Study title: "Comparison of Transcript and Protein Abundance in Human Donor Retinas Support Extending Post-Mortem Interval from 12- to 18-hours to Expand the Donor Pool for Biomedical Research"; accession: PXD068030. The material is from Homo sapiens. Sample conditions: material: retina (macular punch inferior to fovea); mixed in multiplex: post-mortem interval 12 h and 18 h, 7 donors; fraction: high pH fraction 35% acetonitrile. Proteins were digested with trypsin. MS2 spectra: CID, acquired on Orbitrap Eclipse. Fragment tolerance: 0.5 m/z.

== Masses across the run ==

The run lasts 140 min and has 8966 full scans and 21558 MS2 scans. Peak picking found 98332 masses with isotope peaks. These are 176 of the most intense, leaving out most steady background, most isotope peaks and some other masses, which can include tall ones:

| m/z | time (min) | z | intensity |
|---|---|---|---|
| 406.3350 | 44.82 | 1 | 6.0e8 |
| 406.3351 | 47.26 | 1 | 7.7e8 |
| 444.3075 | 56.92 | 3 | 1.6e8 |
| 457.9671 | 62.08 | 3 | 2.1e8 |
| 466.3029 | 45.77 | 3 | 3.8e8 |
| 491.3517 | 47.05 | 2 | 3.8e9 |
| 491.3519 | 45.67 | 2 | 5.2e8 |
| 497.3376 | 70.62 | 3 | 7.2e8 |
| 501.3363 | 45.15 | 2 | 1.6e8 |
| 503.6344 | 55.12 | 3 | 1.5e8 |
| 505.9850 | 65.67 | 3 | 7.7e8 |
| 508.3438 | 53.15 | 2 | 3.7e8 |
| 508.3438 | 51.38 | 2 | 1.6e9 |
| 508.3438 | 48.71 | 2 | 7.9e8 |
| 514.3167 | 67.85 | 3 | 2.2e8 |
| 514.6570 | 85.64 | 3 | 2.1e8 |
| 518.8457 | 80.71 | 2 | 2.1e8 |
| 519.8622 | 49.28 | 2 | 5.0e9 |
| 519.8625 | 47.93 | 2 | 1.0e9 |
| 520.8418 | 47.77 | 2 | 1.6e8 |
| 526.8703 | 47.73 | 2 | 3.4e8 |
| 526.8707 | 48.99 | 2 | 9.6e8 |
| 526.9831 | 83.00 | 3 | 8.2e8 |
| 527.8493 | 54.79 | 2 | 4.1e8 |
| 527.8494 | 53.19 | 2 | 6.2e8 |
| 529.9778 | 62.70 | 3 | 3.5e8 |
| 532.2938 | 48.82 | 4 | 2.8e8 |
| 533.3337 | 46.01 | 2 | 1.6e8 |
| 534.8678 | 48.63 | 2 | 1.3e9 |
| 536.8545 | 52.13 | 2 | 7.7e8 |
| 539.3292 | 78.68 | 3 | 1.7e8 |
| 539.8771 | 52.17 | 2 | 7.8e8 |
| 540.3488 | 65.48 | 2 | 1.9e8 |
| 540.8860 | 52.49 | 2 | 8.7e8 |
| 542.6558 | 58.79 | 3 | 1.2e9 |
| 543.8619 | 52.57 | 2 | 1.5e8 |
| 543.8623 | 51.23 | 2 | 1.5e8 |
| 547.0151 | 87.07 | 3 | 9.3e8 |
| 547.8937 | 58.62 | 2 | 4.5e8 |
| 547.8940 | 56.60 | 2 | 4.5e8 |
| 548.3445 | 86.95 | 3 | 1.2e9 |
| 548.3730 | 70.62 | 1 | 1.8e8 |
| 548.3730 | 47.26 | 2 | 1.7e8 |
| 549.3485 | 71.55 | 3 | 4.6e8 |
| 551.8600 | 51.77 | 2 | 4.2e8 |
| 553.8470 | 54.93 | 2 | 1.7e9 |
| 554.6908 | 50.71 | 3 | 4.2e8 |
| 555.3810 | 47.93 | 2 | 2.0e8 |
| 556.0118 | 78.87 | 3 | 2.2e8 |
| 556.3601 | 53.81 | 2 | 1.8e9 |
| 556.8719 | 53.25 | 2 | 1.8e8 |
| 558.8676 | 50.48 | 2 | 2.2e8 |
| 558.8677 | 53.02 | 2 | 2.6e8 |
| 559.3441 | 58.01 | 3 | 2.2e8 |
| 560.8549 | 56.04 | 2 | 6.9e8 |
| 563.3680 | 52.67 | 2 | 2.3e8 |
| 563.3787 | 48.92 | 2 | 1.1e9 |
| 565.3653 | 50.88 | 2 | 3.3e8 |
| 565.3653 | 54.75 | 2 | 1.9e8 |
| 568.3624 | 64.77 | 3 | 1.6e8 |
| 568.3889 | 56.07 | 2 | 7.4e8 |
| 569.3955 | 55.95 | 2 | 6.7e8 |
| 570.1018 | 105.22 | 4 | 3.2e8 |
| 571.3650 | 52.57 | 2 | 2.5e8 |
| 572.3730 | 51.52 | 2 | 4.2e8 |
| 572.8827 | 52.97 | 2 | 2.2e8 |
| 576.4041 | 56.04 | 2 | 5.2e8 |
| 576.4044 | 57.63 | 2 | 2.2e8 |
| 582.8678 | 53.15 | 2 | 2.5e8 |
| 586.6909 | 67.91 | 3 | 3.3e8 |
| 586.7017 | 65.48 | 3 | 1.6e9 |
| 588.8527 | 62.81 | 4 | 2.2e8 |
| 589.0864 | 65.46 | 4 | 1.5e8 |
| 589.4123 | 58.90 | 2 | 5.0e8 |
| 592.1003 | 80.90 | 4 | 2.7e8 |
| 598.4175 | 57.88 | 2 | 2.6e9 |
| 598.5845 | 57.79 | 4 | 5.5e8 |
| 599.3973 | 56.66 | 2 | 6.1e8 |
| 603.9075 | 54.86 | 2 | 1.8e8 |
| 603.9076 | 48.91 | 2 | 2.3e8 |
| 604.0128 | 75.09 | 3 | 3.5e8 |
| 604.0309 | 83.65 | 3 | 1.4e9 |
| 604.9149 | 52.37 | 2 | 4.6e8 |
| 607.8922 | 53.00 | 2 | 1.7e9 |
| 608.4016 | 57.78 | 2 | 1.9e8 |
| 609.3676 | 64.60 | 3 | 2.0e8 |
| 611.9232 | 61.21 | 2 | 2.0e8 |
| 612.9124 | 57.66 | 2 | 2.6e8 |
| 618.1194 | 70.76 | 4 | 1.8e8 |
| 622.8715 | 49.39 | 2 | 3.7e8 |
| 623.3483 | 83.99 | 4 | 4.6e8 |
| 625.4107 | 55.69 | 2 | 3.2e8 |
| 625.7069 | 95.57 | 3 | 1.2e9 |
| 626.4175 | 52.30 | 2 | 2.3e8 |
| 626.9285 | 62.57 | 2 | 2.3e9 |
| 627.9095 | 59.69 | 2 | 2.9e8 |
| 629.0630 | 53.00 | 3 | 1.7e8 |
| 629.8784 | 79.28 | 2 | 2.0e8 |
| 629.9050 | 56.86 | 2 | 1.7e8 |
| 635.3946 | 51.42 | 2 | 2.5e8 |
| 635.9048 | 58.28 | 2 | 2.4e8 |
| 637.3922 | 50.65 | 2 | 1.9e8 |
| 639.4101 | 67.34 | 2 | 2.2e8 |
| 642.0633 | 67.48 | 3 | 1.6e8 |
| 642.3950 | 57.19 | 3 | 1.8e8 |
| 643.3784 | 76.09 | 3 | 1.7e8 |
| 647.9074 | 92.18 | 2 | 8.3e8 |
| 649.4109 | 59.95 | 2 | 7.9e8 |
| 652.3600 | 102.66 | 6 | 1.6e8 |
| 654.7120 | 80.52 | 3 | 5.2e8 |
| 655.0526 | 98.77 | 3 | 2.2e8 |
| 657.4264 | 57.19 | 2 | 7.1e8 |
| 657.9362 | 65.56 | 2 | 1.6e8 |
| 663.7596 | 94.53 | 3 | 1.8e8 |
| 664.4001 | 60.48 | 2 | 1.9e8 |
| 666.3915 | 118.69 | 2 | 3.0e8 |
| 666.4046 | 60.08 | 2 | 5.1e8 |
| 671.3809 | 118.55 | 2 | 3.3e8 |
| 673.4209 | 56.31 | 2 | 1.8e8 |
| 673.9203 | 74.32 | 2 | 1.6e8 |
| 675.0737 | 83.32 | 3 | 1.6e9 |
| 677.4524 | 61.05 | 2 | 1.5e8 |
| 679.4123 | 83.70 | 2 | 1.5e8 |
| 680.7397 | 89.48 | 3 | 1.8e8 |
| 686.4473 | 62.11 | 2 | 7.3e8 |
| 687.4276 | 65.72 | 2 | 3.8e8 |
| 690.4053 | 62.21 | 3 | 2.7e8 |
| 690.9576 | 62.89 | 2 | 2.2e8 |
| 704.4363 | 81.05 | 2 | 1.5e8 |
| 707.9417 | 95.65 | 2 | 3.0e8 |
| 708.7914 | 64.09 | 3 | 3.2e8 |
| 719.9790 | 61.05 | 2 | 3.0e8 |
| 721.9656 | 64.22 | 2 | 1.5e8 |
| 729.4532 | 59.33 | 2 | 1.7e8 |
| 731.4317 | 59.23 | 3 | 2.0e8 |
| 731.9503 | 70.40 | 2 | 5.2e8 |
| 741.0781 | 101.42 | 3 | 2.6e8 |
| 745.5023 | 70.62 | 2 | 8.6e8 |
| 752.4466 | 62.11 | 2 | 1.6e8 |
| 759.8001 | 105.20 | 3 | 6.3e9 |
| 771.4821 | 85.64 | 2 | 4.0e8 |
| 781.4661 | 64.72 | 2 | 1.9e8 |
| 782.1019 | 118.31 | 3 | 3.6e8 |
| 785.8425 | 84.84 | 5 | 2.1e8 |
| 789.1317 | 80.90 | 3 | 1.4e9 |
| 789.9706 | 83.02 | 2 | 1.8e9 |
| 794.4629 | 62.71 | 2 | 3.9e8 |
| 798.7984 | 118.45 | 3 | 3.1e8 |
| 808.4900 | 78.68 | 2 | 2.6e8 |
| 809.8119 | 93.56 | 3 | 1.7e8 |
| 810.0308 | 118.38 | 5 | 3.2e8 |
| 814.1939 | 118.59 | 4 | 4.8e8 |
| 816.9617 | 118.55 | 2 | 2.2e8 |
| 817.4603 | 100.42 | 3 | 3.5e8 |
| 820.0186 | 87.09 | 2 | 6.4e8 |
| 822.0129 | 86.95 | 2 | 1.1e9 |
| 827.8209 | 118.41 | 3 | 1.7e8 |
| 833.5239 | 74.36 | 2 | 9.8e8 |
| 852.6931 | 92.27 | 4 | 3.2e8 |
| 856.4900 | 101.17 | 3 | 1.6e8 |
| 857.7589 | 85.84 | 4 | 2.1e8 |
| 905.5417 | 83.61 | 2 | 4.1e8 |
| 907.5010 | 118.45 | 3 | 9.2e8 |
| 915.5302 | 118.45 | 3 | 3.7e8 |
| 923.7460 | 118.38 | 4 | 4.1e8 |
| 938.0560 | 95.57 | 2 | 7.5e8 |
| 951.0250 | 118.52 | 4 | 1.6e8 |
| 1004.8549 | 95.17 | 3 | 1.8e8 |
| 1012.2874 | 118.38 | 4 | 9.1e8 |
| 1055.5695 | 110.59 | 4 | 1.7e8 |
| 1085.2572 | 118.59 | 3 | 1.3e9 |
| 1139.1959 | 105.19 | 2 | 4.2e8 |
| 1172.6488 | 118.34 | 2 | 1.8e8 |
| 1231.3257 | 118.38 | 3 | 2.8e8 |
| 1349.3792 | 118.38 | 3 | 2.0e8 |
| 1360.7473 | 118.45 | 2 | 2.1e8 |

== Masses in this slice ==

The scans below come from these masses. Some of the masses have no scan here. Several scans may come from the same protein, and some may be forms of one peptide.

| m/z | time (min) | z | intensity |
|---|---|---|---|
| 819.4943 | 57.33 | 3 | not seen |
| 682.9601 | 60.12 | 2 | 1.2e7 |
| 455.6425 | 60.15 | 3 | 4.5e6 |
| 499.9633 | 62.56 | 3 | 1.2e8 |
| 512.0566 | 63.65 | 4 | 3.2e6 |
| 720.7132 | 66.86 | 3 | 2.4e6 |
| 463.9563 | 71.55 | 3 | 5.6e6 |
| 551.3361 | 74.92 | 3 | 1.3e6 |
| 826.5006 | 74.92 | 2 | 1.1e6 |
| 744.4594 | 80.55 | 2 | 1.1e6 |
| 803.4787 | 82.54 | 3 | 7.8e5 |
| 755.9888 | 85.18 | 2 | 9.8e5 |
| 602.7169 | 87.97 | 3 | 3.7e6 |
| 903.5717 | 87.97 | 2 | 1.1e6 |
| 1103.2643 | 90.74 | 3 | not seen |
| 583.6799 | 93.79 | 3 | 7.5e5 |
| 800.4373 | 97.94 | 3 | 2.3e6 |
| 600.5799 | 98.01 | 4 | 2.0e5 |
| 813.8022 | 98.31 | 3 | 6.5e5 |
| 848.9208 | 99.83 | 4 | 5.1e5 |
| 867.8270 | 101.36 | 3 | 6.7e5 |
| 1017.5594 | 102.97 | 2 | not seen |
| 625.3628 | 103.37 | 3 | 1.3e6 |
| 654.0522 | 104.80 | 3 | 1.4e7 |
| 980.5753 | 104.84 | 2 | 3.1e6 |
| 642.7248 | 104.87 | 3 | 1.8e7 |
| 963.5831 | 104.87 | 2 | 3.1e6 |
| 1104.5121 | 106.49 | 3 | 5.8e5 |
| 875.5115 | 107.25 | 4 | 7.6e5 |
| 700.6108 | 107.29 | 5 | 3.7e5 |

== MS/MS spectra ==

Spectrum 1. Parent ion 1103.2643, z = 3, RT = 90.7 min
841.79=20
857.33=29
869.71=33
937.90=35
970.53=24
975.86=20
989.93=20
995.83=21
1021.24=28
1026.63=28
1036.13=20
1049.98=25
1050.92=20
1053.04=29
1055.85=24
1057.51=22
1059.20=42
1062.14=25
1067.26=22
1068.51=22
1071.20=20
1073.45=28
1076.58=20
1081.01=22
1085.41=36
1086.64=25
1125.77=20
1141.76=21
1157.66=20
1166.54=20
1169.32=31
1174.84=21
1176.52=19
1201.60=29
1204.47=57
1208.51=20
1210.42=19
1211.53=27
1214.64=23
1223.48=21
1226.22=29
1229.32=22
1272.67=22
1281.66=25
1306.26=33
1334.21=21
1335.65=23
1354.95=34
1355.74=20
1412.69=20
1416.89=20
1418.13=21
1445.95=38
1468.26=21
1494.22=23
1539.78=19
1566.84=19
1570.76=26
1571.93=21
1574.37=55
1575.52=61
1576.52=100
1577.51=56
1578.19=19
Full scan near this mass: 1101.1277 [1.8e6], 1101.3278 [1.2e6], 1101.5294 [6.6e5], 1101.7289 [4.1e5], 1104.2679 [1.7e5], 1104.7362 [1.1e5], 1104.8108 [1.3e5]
Annotated peaks: none
Candidates: unassigned

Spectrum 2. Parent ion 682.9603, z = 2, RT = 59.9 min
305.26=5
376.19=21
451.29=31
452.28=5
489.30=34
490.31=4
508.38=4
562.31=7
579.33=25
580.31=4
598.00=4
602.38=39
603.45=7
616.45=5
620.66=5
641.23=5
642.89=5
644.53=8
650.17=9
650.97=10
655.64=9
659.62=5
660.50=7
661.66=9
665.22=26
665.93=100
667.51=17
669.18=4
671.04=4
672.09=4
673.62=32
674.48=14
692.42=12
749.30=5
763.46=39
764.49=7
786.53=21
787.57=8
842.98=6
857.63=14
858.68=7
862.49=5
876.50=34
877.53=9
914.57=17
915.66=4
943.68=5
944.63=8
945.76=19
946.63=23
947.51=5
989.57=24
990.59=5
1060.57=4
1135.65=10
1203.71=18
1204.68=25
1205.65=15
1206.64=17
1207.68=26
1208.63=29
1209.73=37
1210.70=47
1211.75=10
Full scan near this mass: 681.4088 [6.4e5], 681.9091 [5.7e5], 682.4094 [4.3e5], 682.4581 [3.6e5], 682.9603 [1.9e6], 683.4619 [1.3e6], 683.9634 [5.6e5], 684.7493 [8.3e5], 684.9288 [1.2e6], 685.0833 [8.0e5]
Annotated peaks: 451.29 is y1+, 579.33 is y2+, 692.42 is y3+, 763.46 is y4+, 876.50 is y5+, 989.57 is y6+, 376.19 is b1+, 489.30 is b2+, 602.38 is b3+, 786.53 is b5+, 914.57 is b6+, 562.31 is y2-NH3+, 452.28 is y1+ M+1, 490.31 is b2+ M+1, 580.31 is y2+ M+1, 603.45 is b3+ M+1, 764.49 is y4+ M+1, 787.57 is b5+ M+1, 877.53 is y5+ M+1, 915.66 is b6+ M+1, 990.59 is y6+ M+1
Candidates:
1. [+304.2071]-AIIALQK[+304.2071] (confidence 0.99)
Source protein: Ubiquitin-associated protein 1-like (UBAP1L, F5GYI3)

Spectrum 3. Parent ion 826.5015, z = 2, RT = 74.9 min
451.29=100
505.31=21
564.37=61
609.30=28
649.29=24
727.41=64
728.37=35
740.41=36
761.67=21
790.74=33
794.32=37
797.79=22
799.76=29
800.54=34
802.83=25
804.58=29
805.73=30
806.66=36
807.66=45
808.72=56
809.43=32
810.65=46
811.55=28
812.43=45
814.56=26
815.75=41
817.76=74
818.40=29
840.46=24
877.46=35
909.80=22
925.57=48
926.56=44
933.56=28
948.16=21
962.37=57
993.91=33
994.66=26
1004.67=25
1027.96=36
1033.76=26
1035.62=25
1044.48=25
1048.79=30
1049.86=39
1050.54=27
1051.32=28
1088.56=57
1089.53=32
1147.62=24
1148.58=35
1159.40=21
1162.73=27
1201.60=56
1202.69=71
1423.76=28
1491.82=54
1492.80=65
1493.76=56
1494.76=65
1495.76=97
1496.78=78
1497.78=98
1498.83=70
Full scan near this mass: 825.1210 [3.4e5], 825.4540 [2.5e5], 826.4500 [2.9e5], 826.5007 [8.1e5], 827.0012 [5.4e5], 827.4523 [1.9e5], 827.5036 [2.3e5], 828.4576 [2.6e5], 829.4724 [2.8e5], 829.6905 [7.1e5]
Annotated peaks: 451.29 is y1+, 564.37 is y2+, 727.41 is y3+, 840.46 is y4+, 1147.62 is y7+, 505.31 is b2+, 649.29 is b4+, 812.43 is b5+, 925.57 is b6+, 1088.56 is b7+, 1201.60 is b8+, 817.76 is parent-H2O++, 728.37 is y3+ M+1, 1089.53 is b7+ M+1
Candidates:
1. [+304.2071]-SLGSYLYLK[+304.2071] (confidence 0.99)
Source protein: Protein TANC1 (TANC1, Q9C0D5)

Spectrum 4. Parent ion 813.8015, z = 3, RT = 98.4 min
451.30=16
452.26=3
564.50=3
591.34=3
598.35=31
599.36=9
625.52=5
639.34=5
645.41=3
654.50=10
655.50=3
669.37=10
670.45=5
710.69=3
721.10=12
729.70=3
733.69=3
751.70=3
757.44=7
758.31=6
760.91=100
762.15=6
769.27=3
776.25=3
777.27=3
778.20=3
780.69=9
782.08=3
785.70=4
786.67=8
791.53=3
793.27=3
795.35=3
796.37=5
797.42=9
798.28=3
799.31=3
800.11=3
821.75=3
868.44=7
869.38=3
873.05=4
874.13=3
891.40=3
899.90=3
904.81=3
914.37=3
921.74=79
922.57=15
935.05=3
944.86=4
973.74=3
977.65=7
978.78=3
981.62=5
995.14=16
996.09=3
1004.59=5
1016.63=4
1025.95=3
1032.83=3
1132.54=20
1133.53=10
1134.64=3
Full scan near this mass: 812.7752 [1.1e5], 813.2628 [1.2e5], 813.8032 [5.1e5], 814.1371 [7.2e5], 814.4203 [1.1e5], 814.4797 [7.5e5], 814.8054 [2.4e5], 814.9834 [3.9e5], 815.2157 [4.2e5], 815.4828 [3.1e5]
Annotated peaks: 451.30 is y1+, 598.35 is y2+, 669.37 is y3+, 797.42 is y4+, 868.44 is y5+, 981.62 is y6+, 654.50 is y10++, 891.40 is b5+, 1004.59 is b6+, 1132.54 is b7+, 786.67 is b12++, 921.74 is b15++, 995.14 is b16++, 721.10 is b11-H2O++, 452.26 is y1+ M+1, 599.36 is y2+ M+1, 670.45 is y3+ M+1, 798.28 is y4+ M+1, 869.38 is y5+ M+1, 1133.53 is b7+ M+1
Candidates:
1. [+304.2071]-LEASWLQPGTALAQAFK[+304.2071] (confidence 0.99)
Source protein: Cytosolic phospholipase A2 delta (PLA2G4D, Q86XP0)

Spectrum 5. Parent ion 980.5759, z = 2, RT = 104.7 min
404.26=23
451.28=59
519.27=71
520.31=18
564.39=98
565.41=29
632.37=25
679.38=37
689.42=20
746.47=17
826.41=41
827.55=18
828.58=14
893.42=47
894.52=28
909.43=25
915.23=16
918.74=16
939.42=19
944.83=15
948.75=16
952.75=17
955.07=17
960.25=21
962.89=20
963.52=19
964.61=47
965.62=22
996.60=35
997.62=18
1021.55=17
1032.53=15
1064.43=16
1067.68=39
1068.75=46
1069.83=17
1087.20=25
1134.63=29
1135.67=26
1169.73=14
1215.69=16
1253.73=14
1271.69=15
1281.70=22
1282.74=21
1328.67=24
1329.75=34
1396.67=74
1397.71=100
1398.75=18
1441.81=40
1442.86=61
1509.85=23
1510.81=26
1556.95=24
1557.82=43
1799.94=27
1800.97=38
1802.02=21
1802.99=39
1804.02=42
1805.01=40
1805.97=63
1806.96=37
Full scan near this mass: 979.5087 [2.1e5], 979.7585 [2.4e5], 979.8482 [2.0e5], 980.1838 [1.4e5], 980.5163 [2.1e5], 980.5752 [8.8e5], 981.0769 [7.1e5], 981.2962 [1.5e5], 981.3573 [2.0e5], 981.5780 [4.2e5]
Annotated peaks: 451.28 is y1+, 564.39 is y2+, 679.38 is y3+, 826.41 is y4+, 939.42 is y5+, 996.60 is y6+, 1067.68 is y7+, 1271.69 is y9+, 1328.67 is y10+, 1441.81 is y11+, 1556.95 is y12+, 404.26 is b1+, 519.27 is b2+, 632.37 is b3+, 689.42 is b4+, 746.47 is b5+, 893.42 is b6+, 964.61 is b7+, 1021.55 is b8+, 1134.63 is b9+, 1281.70 is b10+, 1396.67 is b11+, 1509.85 is b12+, 1253.73 is y9-H2O+ or a10+, 520.31 is b2+ M+1, 565.41 is y2+ M+1, 827.55 is y4+ M+1, 894.52 is b6+ M+1, 965.62 is b7+ M+1, 997.62 is y6+ M+1, 1282.74 is b10+ M+1, 1510.81 is b12+ M+1
Candidates:
1. [+304.2071]-VDLGGFAGLFDLK[+304.2071] (confidence 0.99)
Source protein: Trifunctional purine biosynthetic protein adenosine-3 (GART, P22102)

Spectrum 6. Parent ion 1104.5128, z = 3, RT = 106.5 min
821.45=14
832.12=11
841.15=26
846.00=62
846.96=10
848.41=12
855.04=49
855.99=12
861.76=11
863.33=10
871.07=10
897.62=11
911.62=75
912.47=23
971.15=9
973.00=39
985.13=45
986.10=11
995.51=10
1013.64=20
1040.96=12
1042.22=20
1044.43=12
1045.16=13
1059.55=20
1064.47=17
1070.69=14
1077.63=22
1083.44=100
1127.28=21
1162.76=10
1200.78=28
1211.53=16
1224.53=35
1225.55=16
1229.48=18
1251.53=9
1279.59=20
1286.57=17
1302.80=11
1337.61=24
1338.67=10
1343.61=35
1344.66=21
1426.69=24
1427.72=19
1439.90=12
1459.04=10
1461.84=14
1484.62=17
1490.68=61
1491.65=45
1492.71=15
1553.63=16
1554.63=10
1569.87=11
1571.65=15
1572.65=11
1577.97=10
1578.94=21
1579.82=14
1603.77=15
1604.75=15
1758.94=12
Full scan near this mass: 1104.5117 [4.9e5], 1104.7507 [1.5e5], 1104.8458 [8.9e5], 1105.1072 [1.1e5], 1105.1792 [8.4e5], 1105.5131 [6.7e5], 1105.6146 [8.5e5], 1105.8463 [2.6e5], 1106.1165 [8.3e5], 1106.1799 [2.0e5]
Annotated peaks: 1059.55 is y9+, 1229.48 is y11+, 1286.57 is y12+, 1343.61 is y13+, 1490.68 is y14+, 1603.77 is y15+, 871.07 is y16++, 1044.43 is y19++, 1439.90 is y29++, 863.33 is b8+, 1224.53 is b11+, 1337.61 is b12+, 1484.62 is b13+, 1571.65 is b14+, 855.04 is b15++, 911.62 is b16++, 985.13 is b17++, 1013.64 is b18++, 1042.22 is b19++, 1070.69 is b20++, 1127.28 is b21++, 1200.78 is b22++, 1302.80 is b24++, 1461.84 is b27++, 1211.53 is y11-H2O+, 846.00 is b15-H2O++, 1225.55 is b11+ M+1, 1338.67 is b12+ M+1, 1344.66 is y13+ M+1, 1491.65 is y14+ M+1, 1572.65 is b14+ M+1, 1604.75 is y15+ M+1
Candidates:
1. [+304.2071]-EGSGGGGGMDDIFSHIFGGGLFGFM[+15.9949]GNQSR (confidence 0.99)
Source protein: DnaJ homolog subfamily A member 2 (DNAJA2, O60884)

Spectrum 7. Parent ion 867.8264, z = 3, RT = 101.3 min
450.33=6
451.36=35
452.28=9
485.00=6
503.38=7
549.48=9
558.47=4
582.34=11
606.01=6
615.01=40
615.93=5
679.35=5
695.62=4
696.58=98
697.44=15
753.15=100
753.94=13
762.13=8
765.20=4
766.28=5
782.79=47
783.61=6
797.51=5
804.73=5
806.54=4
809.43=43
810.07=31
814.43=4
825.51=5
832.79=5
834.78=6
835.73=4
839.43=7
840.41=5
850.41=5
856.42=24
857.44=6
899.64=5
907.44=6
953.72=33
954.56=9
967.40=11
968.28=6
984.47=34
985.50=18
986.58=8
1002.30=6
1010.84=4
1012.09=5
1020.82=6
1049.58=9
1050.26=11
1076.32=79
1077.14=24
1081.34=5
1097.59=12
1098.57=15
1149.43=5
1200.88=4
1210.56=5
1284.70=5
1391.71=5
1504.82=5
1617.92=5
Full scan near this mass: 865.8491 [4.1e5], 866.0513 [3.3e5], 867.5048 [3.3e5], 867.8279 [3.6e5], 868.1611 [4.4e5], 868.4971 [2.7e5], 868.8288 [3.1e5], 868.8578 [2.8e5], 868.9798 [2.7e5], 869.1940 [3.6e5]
Annotated peaks: 451.36 is y1+, 582.34 is y2+, 856.42 is y4+, 984.47 is y5+, 1097.59 is y6+, 1210.56 is y7+, 1050.26 is y15++, 503.38 is b2+, 899.64 is b6+, 558.47 is b8++, 615.01 is b9++, 1391.71 is b10+, 696.58 is b10++, 1504.82 is b11+, 753.15 is b11++, 1617.92 is b12+, 809.43 is b12++, 953.72 is b14++, 1076.32 is b16++, 679.35 is y3-NH3+, 839.43 is y4-NH3+, 967.40 is y5-NH3+, 549.48 is y6++ or b8-H2O++, 452.28 is y1+ M+1, 840.41 is y4-NH3+ M+1, 857.44 is y4+ M+1, 968.28 is y5-NH3+ M+1, 985.50 is y5+ M+1
Candidates:
1. [+304.2071]-VVPVSLSELYLLQC[+57.0215]NMK[+304.2071] (confidence 0.99)
Source protein: Protein TANC1 (TANC1, Q9C0D5)

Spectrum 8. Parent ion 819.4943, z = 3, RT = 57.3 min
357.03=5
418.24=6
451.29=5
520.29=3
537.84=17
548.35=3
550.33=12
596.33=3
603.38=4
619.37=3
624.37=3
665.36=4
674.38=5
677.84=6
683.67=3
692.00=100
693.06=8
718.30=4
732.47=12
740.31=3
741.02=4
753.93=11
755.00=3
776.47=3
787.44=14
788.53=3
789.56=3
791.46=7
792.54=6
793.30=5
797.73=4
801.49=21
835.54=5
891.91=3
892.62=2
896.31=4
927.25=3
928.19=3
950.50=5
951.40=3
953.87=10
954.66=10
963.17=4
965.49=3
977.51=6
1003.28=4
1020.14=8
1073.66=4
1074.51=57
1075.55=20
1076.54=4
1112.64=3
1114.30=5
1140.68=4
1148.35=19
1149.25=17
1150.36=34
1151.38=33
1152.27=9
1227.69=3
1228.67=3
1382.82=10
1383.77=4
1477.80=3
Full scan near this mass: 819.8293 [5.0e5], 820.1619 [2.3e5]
Annotated peaks: 451.29 is y1+, 550.33 is y2+, 665.36 is y3+, 977.51 is y6+, 1074.51 is y7+, 537.84 is y7++, 753.93 is y8++, 835.54 is y9++, 891.91 is y10++, 963.17 is y12++, 1020.14 is y13++, 418.24 is b1+, 603.38 is b3+, 674.38 is b4+, 787.44 is b5+, 950.50 is b6+, 1382.82 is b7+, 692.00 is b7++, 776.47 is y4-NH3+, 953.87 is b12++ or y12-H2O++, 788.53 is b5+ M+1, 951.40 is b6+ M+1, 1075.55 is y7+ M+1, 1383.77 is b7+ M+1
Candidates:
1. [+304.2071]-INAAIYK[+304.2071]PPSQDVK[+304.2071] (confidence 0.99)
Source protein: Unconventional myosin-VIIa (MYO7A, Q13402)

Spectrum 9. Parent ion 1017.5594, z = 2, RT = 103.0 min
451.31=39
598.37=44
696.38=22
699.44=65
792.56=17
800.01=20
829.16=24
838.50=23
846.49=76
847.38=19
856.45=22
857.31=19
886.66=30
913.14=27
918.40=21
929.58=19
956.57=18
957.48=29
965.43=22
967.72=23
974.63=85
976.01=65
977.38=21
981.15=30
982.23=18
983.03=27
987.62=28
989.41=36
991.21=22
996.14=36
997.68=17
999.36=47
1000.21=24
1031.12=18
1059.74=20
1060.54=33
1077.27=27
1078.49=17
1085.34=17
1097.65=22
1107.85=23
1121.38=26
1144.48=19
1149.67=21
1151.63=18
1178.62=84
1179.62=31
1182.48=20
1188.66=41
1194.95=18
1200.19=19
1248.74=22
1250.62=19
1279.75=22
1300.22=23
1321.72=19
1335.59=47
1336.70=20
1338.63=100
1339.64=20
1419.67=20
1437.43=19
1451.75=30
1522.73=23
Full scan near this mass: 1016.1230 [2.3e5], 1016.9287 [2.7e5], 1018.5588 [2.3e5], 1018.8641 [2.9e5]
Annotated peaks: 451.31 is y1+, 598.37 is y2+, 699.44 is y3+, 846.49 is y4+, 974.63 is y5+, 1178.62 is y7+, 1338.63 is y8+, 1451.75 is y9+, 1522.73 is y10+, 696.38 is b7+, 856.45 is b8+, 1060.54 is b10+, 1188.66 is b11+, 1335.59 is b12+, 956.57 is y5-H2O+, 957.48 is y5-NH3+, 838.50 is b8-H2O+, 1419.67 is b13-NH3+, 847.38 is y4+ M+1, 1179.62 is y7+ M+1, 1336.70 is b12+ M+1, 1339.64 is y8+ M+1
Candidates:
1. IGLVEALC[+57.0215]GFQFTFK[+304.2071] (confidence 0.99)
Source protein: DnaJ homolog subfamily A member 2 (DNAJA2, O60884)

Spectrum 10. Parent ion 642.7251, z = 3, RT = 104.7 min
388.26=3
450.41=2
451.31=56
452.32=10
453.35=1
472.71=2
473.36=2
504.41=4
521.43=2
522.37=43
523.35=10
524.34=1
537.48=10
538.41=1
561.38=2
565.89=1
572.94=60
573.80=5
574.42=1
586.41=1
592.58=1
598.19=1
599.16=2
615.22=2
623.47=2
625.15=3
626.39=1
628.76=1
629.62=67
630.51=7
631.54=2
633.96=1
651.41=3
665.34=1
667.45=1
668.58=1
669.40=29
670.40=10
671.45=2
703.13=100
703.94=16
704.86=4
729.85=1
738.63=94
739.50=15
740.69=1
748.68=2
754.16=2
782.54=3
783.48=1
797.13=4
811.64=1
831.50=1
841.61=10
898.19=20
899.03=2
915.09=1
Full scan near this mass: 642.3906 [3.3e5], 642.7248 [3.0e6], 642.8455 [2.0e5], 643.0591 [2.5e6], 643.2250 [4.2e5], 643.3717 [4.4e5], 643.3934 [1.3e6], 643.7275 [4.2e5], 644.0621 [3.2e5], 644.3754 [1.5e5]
Annotated peaks: 451.31 is y1+, 522.37 is y2+, 669.40 is y3+, 782.54 is y4+, 537.48 is b7++, 572.94 is b8++, 629.62 is b9++, 703.13 is b10++, 738.63 is b11++, 651.41 is y3-H2O+, 452.32 is y1+ M+1, 523.35 is y2+ M+1, 670.40 is y3+ M+1, 783.48 is y4+ M+1
Candidates:
1. [+304.2071]-AQLDVLEALFAK[+304.2071] (confidence 0.99)
Source protein: Homeobox protein OTX2 (OTX2, P32243)

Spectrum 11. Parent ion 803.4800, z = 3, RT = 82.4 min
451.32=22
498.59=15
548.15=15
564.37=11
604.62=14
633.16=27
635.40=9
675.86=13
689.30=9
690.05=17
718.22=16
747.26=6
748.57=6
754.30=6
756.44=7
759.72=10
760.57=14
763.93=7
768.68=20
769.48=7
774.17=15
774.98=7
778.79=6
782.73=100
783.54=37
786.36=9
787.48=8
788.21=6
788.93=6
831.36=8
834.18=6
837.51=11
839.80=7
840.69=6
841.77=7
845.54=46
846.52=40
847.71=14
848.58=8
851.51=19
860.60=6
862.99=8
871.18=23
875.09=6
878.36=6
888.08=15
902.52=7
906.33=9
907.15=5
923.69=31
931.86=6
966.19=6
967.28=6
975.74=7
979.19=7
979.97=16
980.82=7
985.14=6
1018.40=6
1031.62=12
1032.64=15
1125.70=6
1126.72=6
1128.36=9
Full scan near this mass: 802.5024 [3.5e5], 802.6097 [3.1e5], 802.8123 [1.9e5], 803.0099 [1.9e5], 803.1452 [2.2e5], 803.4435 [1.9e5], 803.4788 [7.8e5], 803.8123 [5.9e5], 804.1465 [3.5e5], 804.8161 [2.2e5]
Annotated peaks: 451.32 is y1+, 564.37 is y2+, 635.40 is y3+, 748.57 is y4+, 845.54 is y5+, 1031.62 is y7+, 498.59 is b5++, 604.62 is b7++, 633.16 is b8++, 689.30 is b9++, 718.22 is b10++, 782.73 is b11++, 831.36 is b12++
Candidates:
1. [+304.2071]-QVYYHVLGLGEPLALK[+304.2071] (confidence 0.99)
Source protein: Nurim (NRM, Q8IXM6)

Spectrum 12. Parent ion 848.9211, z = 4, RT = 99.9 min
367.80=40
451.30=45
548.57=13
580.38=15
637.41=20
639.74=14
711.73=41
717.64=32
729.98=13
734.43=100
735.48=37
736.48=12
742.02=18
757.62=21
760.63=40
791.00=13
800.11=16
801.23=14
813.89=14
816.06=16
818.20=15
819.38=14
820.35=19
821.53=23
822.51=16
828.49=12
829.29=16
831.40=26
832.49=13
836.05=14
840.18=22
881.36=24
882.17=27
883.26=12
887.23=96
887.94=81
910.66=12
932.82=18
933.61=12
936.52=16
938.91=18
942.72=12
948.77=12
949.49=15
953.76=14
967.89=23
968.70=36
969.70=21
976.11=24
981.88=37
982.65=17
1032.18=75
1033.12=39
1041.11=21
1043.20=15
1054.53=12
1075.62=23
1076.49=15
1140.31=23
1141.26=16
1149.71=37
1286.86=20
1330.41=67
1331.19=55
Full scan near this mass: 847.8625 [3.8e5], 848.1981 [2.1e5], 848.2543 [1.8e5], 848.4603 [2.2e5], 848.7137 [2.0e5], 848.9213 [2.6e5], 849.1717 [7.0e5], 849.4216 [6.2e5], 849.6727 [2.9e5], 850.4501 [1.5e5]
Annotated peaks: 451.30 is y1+, 580.38 is y2+, 637.41 is y3+, 734.43 is y4+, 367.80 is y4++, 821.53 is y5+, 936.52 is y6+, 729.98 is y10++, 816.06 is y12++, 717.64 is b4+, 818.20 is b12++, 882.17 is b13++, 932.82 is b14++, 967.89 is b15++, 1032.18 is b16++, 1075.62 is b17++, 1286.86 is b20++, 1140.31 is b18-H2O++, 1330.41 is b21++ or y9+, 735.48 is y4+ M+1, 822.51 is y5+ M+1
Candidates:
1. [+304.2071]-EGLIVGFVHSMC[+57.0215]QTAQSFC[+57.0215]DSPGEK[+304.2071] (confidence 0.99)
Source protein: Vacuolar protein sorting-associated protein 51 homolog (VPS51, Q9UID3)

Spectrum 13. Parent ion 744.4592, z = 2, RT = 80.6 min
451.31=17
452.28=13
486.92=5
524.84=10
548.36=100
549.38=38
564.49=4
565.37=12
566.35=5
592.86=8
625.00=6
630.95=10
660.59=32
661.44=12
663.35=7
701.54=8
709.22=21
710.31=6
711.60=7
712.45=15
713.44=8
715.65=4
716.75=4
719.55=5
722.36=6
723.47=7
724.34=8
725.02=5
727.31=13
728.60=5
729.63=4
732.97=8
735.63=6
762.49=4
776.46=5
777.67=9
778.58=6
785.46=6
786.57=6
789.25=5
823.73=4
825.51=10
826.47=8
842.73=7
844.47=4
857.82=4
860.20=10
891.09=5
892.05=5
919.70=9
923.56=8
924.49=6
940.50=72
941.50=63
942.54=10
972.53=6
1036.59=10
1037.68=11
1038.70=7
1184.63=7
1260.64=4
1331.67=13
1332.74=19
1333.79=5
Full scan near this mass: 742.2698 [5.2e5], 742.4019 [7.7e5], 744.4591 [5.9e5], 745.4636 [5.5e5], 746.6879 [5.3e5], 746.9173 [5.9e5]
Annotated peaks: 451.31 is y1+, 548.36 is y2+, 663.35 is y3+, 776.46 is y4+, 923.56 is y5+, 1036.59 is y6+, 452.28 is b1+, 565.37 is b2+, 712.45 is b3+, 825.51 is b4+, 940.50 is b5+, 1037.68 is b6+, 735.63 is parent-H2O++, 549.38 is y2+ M+1, 566.35 is b2+ M+1, 713.44 is b3+ M+1, 1038.70 is b6+ M+1
Candidates:
1. [+304.2071]-FIFIDPK[+304.2071] (confidence 0.99)
Source protein: Alpha-2-macroglobulin-like protein 1 (A2ML1, A8K2U0)

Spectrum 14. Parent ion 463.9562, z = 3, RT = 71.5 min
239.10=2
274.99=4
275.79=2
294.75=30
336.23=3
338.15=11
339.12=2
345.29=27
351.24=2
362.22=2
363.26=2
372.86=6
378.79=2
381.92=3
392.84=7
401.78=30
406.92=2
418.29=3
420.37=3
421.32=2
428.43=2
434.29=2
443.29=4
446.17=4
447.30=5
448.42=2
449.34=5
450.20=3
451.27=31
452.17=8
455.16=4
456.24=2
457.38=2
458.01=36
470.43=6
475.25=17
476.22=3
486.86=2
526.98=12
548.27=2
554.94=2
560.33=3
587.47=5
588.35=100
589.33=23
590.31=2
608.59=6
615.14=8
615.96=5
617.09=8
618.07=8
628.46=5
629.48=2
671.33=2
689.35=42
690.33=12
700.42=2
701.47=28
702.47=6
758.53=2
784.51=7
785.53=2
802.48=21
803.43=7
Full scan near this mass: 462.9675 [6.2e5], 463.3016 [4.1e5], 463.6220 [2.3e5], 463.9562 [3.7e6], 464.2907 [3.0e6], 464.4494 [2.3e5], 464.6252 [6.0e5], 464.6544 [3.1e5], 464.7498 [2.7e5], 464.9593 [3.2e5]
Annotated peaks: 338.15 is y2+, 451.27 is y3+, 294.75 is y4++, 689.35 is y5+, 345.29 is y5++, 418.29 is b1+, 475.25 is b2+, 701.47 is b4+, 470.43 is b6++, 526.98 is b7++, 457.38 is b2-H2O+, 447.30 is a2+, 560.33 is a3+, 401.78 is y6++ or b5++, 588.35 is y4+ or b3+, 802.48 is y6+ or b5+, 452.17 is y3+ M+1, 476.22 is b2+ M+1, 690.33 is y5+ M+1, 702.47 is b4+ M+1
Candidates:
1. [+304.2071]-LGILTHLYR (confidence 0.99)
Source protein: N-acetyl-D-glucosamine kinase (NAGK, Q9UJ70)

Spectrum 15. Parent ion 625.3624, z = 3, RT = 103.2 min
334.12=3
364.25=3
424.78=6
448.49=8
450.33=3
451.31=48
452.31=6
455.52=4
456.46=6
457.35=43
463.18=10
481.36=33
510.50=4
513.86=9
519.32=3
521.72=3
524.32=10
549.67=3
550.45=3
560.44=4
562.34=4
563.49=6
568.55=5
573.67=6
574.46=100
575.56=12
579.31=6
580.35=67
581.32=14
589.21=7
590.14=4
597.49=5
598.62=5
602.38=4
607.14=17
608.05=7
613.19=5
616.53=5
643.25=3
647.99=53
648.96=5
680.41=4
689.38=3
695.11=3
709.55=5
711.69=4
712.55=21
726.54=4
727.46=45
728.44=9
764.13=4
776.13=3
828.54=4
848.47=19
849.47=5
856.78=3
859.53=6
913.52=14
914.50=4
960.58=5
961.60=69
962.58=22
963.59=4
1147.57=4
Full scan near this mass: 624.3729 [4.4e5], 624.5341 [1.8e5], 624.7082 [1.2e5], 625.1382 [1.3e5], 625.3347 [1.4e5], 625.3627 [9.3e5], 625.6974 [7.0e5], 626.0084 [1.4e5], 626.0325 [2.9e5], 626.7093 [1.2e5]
Annotated peaks: 451.31 is y1+, 580.35 is y2+, 727.46 is y3+, 364.25 is y3++, 913.52 is y4+, 457.35 is y4++, 513.86 is y5++, 680.41 is b3+, 848.47 is b5+, 424.78 is b5++, 961.60 is b6+, 481.36 is b6++, 1147.57 is b7+, 574.46 is b7++, 647.99 is b8++, 712.55 is b9++, 562.34 is y2-H2O+, 581.32 is y2+ M+1, 728.44 is y3+ M+1, 849.47 is b5+ M+1, 914.50 is y4+ M+1, 962.58 is b6+ M+1
Candidates:
1. [+304.2071]-FLDPAIWFEK[+304.2071] (confidence 0.99)
Source protein: Serine-protein kinase ATM (ATM, Q13315)

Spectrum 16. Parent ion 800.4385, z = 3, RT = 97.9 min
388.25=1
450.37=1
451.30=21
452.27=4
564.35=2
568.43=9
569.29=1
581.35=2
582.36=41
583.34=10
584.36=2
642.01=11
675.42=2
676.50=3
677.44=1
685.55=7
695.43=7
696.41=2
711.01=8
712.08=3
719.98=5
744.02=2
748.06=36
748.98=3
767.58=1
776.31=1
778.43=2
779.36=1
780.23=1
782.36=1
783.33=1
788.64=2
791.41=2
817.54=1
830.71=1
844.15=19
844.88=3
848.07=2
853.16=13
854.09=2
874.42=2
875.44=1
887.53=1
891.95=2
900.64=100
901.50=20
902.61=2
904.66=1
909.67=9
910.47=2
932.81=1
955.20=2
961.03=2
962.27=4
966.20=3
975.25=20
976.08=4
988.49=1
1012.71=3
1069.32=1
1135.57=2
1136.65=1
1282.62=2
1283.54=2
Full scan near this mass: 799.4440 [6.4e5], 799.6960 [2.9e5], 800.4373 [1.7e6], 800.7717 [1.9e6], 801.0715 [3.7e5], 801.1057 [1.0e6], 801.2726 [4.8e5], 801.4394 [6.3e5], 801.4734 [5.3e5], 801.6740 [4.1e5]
Annotated peaks: 451.30 is y1+, 582.36 is y2+, 695.43 is y3+, 874.42 is b5+, 1135.57 is b7+, 568.43 is b7++, 1282.62 is b8+, 642.01 is b8++, 685.55 is b9++, 853.16 is b12++, 909.67 is b13++, 1012.71 is y6-H2O+, 676.50 is b9-H2O++, 719.98 is b10-H2O++, 844.15 is b12-H2O++, 900.64 is b13-H2O++, 966.20 is b14-H2O++, 975.25 is b14++ or y14-NH3++, 452.27 is y1+ M+1, 583.34 is y2+ M+1, 696.41 is y3+ M+1, 875.44 is b5+ M+1, 1136.65 is b7+ M+1, 1283.54 is b8+ M+1
Candidates:
1. [+304.2071]-EIQAQNFFSSFTLMK[+304.2071] (confidence 0.99)
Source protein: N-acetyl-D-glucosamine kinase (NAGK, Q9UJ70)

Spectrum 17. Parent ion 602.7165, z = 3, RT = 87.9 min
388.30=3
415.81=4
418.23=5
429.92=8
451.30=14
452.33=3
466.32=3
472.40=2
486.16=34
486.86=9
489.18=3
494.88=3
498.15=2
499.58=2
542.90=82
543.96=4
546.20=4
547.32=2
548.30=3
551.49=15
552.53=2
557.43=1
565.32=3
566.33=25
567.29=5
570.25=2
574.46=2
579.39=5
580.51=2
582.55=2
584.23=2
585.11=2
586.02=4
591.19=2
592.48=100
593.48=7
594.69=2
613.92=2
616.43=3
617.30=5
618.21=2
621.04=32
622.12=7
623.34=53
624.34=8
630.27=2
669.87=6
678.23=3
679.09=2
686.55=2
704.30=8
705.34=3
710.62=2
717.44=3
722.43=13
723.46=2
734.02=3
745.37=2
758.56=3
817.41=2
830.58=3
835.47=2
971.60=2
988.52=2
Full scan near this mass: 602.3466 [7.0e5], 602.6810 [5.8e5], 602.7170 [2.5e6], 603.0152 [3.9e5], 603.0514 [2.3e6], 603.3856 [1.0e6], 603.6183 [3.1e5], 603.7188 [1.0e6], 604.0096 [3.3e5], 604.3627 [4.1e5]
Annotated peaks: 451.30 is y1+, 566.33 is y2+, 623.34 is y3+, 722.43 is y4+, 835.47 is y5+, 617.30 is b4+, 971.60 is b7+, 486.16 is b7++, 542.90 is b8++, 592.48 is b9++, 621.04 is b10++, 548.30 is y2-H2O+, 452.33 is y1+ M+1, 567.29 is y2+ M+1, 618.21 is b4+ M+1, 624.34 is y3+ M+1, 723.46 is y4+ M+1
Candidates:
1. [+304.2071]-AGALQLLLVGDK[+304.2071] (confidence 0.99)
Source protein: Phospholipid transfer protein (PLTP, P55058)

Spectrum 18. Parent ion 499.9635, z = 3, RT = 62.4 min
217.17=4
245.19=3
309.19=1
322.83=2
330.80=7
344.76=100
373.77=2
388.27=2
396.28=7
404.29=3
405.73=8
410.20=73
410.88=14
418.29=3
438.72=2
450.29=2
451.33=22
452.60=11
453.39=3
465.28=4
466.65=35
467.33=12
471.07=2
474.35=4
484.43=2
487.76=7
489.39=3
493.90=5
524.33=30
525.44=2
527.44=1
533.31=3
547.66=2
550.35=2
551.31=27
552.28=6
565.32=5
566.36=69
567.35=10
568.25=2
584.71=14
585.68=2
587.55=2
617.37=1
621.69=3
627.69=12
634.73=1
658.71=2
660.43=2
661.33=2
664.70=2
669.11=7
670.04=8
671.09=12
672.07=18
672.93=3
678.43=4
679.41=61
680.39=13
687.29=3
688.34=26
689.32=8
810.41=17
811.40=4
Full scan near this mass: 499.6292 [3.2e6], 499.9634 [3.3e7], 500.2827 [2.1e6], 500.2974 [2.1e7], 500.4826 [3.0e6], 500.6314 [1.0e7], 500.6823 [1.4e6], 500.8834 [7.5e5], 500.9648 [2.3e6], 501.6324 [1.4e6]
Annotated peaks: 451.33 is y1+, 566.36 is y2+, 679.41 is y3+, 810.41 is y4+, 405.73 is y4++, 474.35 is y5++, 404.29 is b1+, 551.31 is b2+, 688.34 is b3+, 344.76 is b3++, 410.20 is b4++, 466.65 is b5++, 524.33 is b6++, 533.31 is b2-H2O+, 660.43 is a3+, 552.28 is b2+ M+1, 567.35 is y2+ M+1, 680.39 is y3+ M+1, 689.32 is b3+ M+1, 811.40 is y4+ M+1
Candidates:
1. [+304.2071]-VFHMLDK[+304.2071] (confidence 0.99)
Source protein: Parvalbumin alpha (PVALB, P20472)

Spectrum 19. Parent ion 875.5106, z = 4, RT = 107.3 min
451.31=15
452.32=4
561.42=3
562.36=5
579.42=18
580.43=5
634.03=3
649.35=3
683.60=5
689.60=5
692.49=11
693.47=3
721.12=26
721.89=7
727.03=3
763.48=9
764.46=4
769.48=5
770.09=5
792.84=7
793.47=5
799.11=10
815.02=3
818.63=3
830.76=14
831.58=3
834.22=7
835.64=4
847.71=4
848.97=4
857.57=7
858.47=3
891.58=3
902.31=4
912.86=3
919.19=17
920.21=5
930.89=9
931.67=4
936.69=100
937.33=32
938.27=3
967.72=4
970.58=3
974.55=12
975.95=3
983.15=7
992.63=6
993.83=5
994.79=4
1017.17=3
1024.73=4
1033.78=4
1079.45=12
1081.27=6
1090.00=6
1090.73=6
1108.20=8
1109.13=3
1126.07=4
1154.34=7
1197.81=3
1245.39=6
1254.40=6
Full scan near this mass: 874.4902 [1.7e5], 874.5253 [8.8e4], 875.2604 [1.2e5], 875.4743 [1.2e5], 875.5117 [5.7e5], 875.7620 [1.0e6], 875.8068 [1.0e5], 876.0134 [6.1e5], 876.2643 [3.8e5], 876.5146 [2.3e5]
Annotated peaks: 451.31 is y1+, 579.42 is y2+, 692.49 is y3+, 763.48 is y4+, 891.58 is y5+, 992.63 is y6+, 967.72 is b3+, 919.19 is b12++, 983.15 is b13++, 1197.81 is b17++, 561.42 is y2-H2O+, 562.36 is y2-NH3+, 452.32 is y1+ M+1, 580.43 is y2+ M+1, 693.47 is y3+ M+1, 764.46 is y4+ M+1
Candidates:
1. [+304.2071]-TK[+304.2071]EEVAGTLEAVQTIQSITQALQK[+304.2071] (confidence 0.99)
Source protein: F-BAR domain only protein 2 (FCHO2, Q0JRZ9)

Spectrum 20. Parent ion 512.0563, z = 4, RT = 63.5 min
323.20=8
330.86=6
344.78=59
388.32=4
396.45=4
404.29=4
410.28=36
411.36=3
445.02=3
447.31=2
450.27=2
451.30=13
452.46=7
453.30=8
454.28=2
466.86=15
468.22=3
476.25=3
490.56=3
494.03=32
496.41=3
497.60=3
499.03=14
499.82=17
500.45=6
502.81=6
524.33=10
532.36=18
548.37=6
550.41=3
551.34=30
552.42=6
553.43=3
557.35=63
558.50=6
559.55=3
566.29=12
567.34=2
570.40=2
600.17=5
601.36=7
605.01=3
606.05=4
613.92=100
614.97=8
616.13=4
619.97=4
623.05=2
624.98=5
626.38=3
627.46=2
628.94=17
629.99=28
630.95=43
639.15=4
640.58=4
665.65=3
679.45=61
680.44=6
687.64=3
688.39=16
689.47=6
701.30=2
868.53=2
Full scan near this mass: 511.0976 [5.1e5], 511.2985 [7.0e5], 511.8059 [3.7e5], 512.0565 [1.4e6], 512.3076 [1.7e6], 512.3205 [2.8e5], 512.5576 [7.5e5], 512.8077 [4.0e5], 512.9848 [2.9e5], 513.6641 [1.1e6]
Compared with scan 18, the neutral mass is about 547.33 Da heavier. Recurring here: scan 18's b2+, b3+, b3++, b4++, b5++, b6++, y1+ and y2+. Moved by the same mass, divided by the ion's charge: that scan's y4++ to 679.45 (y6++ here).
Annotated peaks: 451.30 is y1+, 566.29 is y2+, 499.82 is y3++, 557.35 is y4++, 613.92 is y5++, 679.45 is y6++, 499.03 is y7+++, 404.29 is b1+, 551.34 is b2+, 688.39 is b3+, 344.78 is b3++, 410.28 is b4++, 466.86 is b5++, 524.33 is b6++, 494.03 is b7+++, 532.36 is b8+++, 552.42 is b2+ M+1, 567.34 is y2+ M+1, 689.47 is b3+ M+1
Candidates:
1. [+304.2071]-VFHMLDK[+304.2071]DK[+304.2071] (confidence 0.99)
Source protein: Parvalbumin alpha (PVALB, P20472)

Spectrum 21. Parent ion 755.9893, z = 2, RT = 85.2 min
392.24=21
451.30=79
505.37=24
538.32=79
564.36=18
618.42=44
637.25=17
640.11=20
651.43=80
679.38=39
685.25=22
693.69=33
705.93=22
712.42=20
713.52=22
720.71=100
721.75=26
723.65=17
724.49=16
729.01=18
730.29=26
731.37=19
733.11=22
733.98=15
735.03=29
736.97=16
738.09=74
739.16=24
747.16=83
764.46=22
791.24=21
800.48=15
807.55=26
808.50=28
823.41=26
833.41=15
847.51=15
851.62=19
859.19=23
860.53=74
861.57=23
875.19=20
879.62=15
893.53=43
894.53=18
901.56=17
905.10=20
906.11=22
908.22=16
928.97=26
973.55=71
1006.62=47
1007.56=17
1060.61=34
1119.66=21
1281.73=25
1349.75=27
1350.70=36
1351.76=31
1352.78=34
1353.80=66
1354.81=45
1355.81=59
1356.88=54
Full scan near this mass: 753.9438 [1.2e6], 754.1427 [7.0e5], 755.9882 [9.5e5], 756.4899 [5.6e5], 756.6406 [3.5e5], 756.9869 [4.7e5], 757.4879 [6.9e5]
Annotated peaks: 451.30 is y1+, 538.32 is y2+, 651.43 is y3+, 764.46 is y4+, 893.53 is y5+, 1006.62 is y6+, 1119.66 is y7+, 392.24 is b1+, 505.37 is b2+, 618.42 is b3+, 860.53 is b5+, 973.55 is b6+, 1060.61 is b7+, 747.16 is parent-H2O++, 861.57 is b5+ M+1, 894.53 is y5+ M+1, 1007.56 is y6+ M+1
Candidates:
1. [+304.2071]-SILEILSK[+304.2071] (confidence 0.99)
Source protein: Serine-protein kinase ATM (ATM, Q13315)

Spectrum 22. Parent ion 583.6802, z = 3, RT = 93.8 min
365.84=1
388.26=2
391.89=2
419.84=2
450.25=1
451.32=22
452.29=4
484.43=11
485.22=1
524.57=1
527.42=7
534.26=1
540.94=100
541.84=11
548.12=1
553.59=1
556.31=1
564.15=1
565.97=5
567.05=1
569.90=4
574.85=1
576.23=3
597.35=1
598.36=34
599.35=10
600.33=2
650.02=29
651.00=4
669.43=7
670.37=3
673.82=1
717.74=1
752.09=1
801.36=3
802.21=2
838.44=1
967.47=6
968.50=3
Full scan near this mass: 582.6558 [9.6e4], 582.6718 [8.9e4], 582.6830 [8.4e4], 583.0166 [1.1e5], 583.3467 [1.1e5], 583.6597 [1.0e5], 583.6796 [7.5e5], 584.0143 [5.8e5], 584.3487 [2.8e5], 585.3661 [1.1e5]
Annotated peaks: 451.32 is y1+, 598.36 is y2+, 669.43 is y3+, 967.47 is b5+, 484.43 is b5++, 540.94 is b6++, 650.02 is b8++, 452.29 is y1+ M+1, 599.35 is y2+ M+1, 670.37 is y3+ M+1, 968.50 is b5+ M+1
Candidates:
1. [+304.2071]-LYAWELAFK[+304.2071] (confidence 0.99)
Source protein: Multidrug resistance-associated protein 1 (ABCC1, P33527)

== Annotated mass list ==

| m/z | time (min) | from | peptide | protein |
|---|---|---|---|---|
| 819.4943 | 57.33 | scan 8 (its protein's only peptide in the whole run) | [+304.2071]-INAAIYK[+304.2071]PPSQDVK[+304.2071] | MYO7A (rests on one peptide) |
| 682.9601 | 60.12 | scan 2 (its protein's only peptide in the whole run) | [+304.2071]-AIIALQK[+304.2071] | UBAP1L (rests on one peptide) |
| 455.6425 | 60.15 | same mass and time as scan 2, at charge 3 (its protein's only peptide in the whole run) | [+304.2071]-AIIALQK[+304.2071] | UBAP1L (rests on one peptide) |
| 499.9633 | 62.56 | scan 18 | [+304.2071]-VFHMLDK[+304.2071] | PVALB |
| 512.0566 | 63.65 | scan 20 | [+304.2071]-VFHMLDK[+304.2071]DK[+304.2071] | PVALB |
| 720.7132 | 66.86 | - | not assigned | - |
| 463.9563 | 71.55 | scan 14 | [+304.2071]-LGILTHLYR | NAGK |
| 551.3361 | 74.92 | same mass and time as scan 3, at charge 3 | [+304.2071]-SLGSYLYLK[+304.2071] | TANC1 |
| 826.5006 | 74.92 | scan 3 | [+304.2071]-SLGSYLYLK[+304.2071] | TANC1 |
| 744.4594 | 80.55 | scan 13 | [+304.2071]-FIFIDPK[+304.2071] | A2ML1 |
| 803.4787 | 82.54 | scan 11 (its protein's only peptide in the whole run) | [+304.2071]-QVYYHVLGLGEPLALK[+304.2071] | NRM (rests on one peptide) |
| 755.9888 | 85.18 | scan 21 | [+304.2071]-SILEILSK[+304.2071] | ATM |
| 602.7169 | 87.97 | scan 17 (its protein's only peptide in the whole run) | [+304.2071]-AGALQLLLVGDK[+304.2071] | PLTP (rests on one peptide) |
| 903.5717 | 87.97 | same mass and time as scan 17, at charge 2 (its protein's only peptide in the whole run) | [+304.2071]-AGALQLLLVGDK[+304.2071] | PLTP (rests on one peptide) |
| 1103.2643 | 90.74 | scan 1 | not assigned | - |
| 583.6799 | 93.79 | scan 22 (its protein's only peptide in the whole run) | [+304.2071]-LYAWELAFK[+304.2071] | ABCC1 (rests on one peptide) |
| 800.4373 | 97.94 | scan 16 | [+304.2071]-EIQAQNFFSSFTLMK[+304.2071] | NAGK |
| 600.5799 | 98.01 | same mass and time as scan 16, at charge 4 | [+304.2071]-EIQAQNFFSSFTLMK[+304.2071] | NAGK |
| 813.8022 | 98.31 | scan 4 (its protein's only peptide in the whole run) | [+304.2071]-LEASWLQPGTALAQAFK[+304.2071] | PLA2G4D (rests on one peptide) |
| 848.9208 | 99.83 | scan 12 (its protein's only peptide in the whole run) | [+304.2071]-EGLIVGFVHSMC[+57.0215]QTAQSFC[+57.0215]DSPGEK[+304.2071] | VPS51 (rests on one peptide) |
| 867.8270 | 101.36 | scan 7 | [+304.2071]-VVPVSLSELYLLQC[+57.0215]NMK[+304.2071] | TANC1 |
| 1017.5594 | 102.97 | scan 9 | IGLVEALC[+57.0215]GFQFTFK[+304.2071] | DNAJA2 |
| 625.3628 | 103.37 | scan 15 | [+304.2071]-FLDPAIWFEK[+304.2071] | ATM |
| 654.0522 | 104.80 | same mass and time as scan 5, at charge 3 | [+304.2071]-VDLGGFAGLFDLK[+304.2071] | GART |
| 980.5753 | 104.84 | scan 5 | [+304.2071]-VDLGGFAGLFDLK[+304.2071] | GART |
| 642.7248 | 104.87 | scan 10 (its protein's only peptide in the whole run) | [+304.2071]-AQLDVLEALFAK[+304.2071] | OTX2 (rests on one peptide) |
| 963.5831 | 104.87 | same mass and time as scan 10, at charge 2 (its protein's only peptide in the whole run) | [+304.2071]-AQLDVLEALFAK[+304.2071] | OTX2 (rests on one peptide) |
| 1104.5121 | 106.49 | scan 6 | [+304.2071]-EGSGGGGGMDDIFSHIFGGGLFGFM[+15.9949]GNQSR | DNAJA2 |
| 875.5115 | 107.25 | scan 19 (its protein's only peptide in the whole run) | [+304.2071]-TK[+304.2071]EEVAGTLEAVQTIQSITQALQK[+304.2071] | FCHO2 (rests on one peptide) |
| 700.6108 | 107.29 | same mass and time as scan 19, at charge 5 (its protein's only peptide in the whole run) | [+304.2071]-TK[+304.2071]EEVAGTLEAVQTIQSITQALQK[+304.2071] | FCHO2 (rests on one peptide) |

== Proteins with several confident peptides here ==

- Scans 3 and 7: 2 peptides of Protein TANC1 (TANC1, Q9C0D5). These scans cover residues 700-708 and 728-744 of its 1861 residues.
- Scans 6 and 9: 2 peptides of DnaJ homolog subfamily A member 2 (DNAJA2, O60884). These scans cover residues 76-105 and 273-287 of its 412 residues.
- Scans 14 and 16: 2 peptides of N-acetyl-D-glucosamine kinase (NAGK, Q9UJ70). These scans cover residues 198-206 and 292-306 of its 344 residues.
- Scans 15 and 21: 2 peptides of Serine-protein kinase ATM (ATM, Q13315). These scans cover residues 1403-1410 and 2839-2848 of its 3056 residues.
- Scans 18 and 20: 2 peptides of Parvalbumin alpha (PVALB, P20472). These scans cover residues 47-55 of its 110 residues.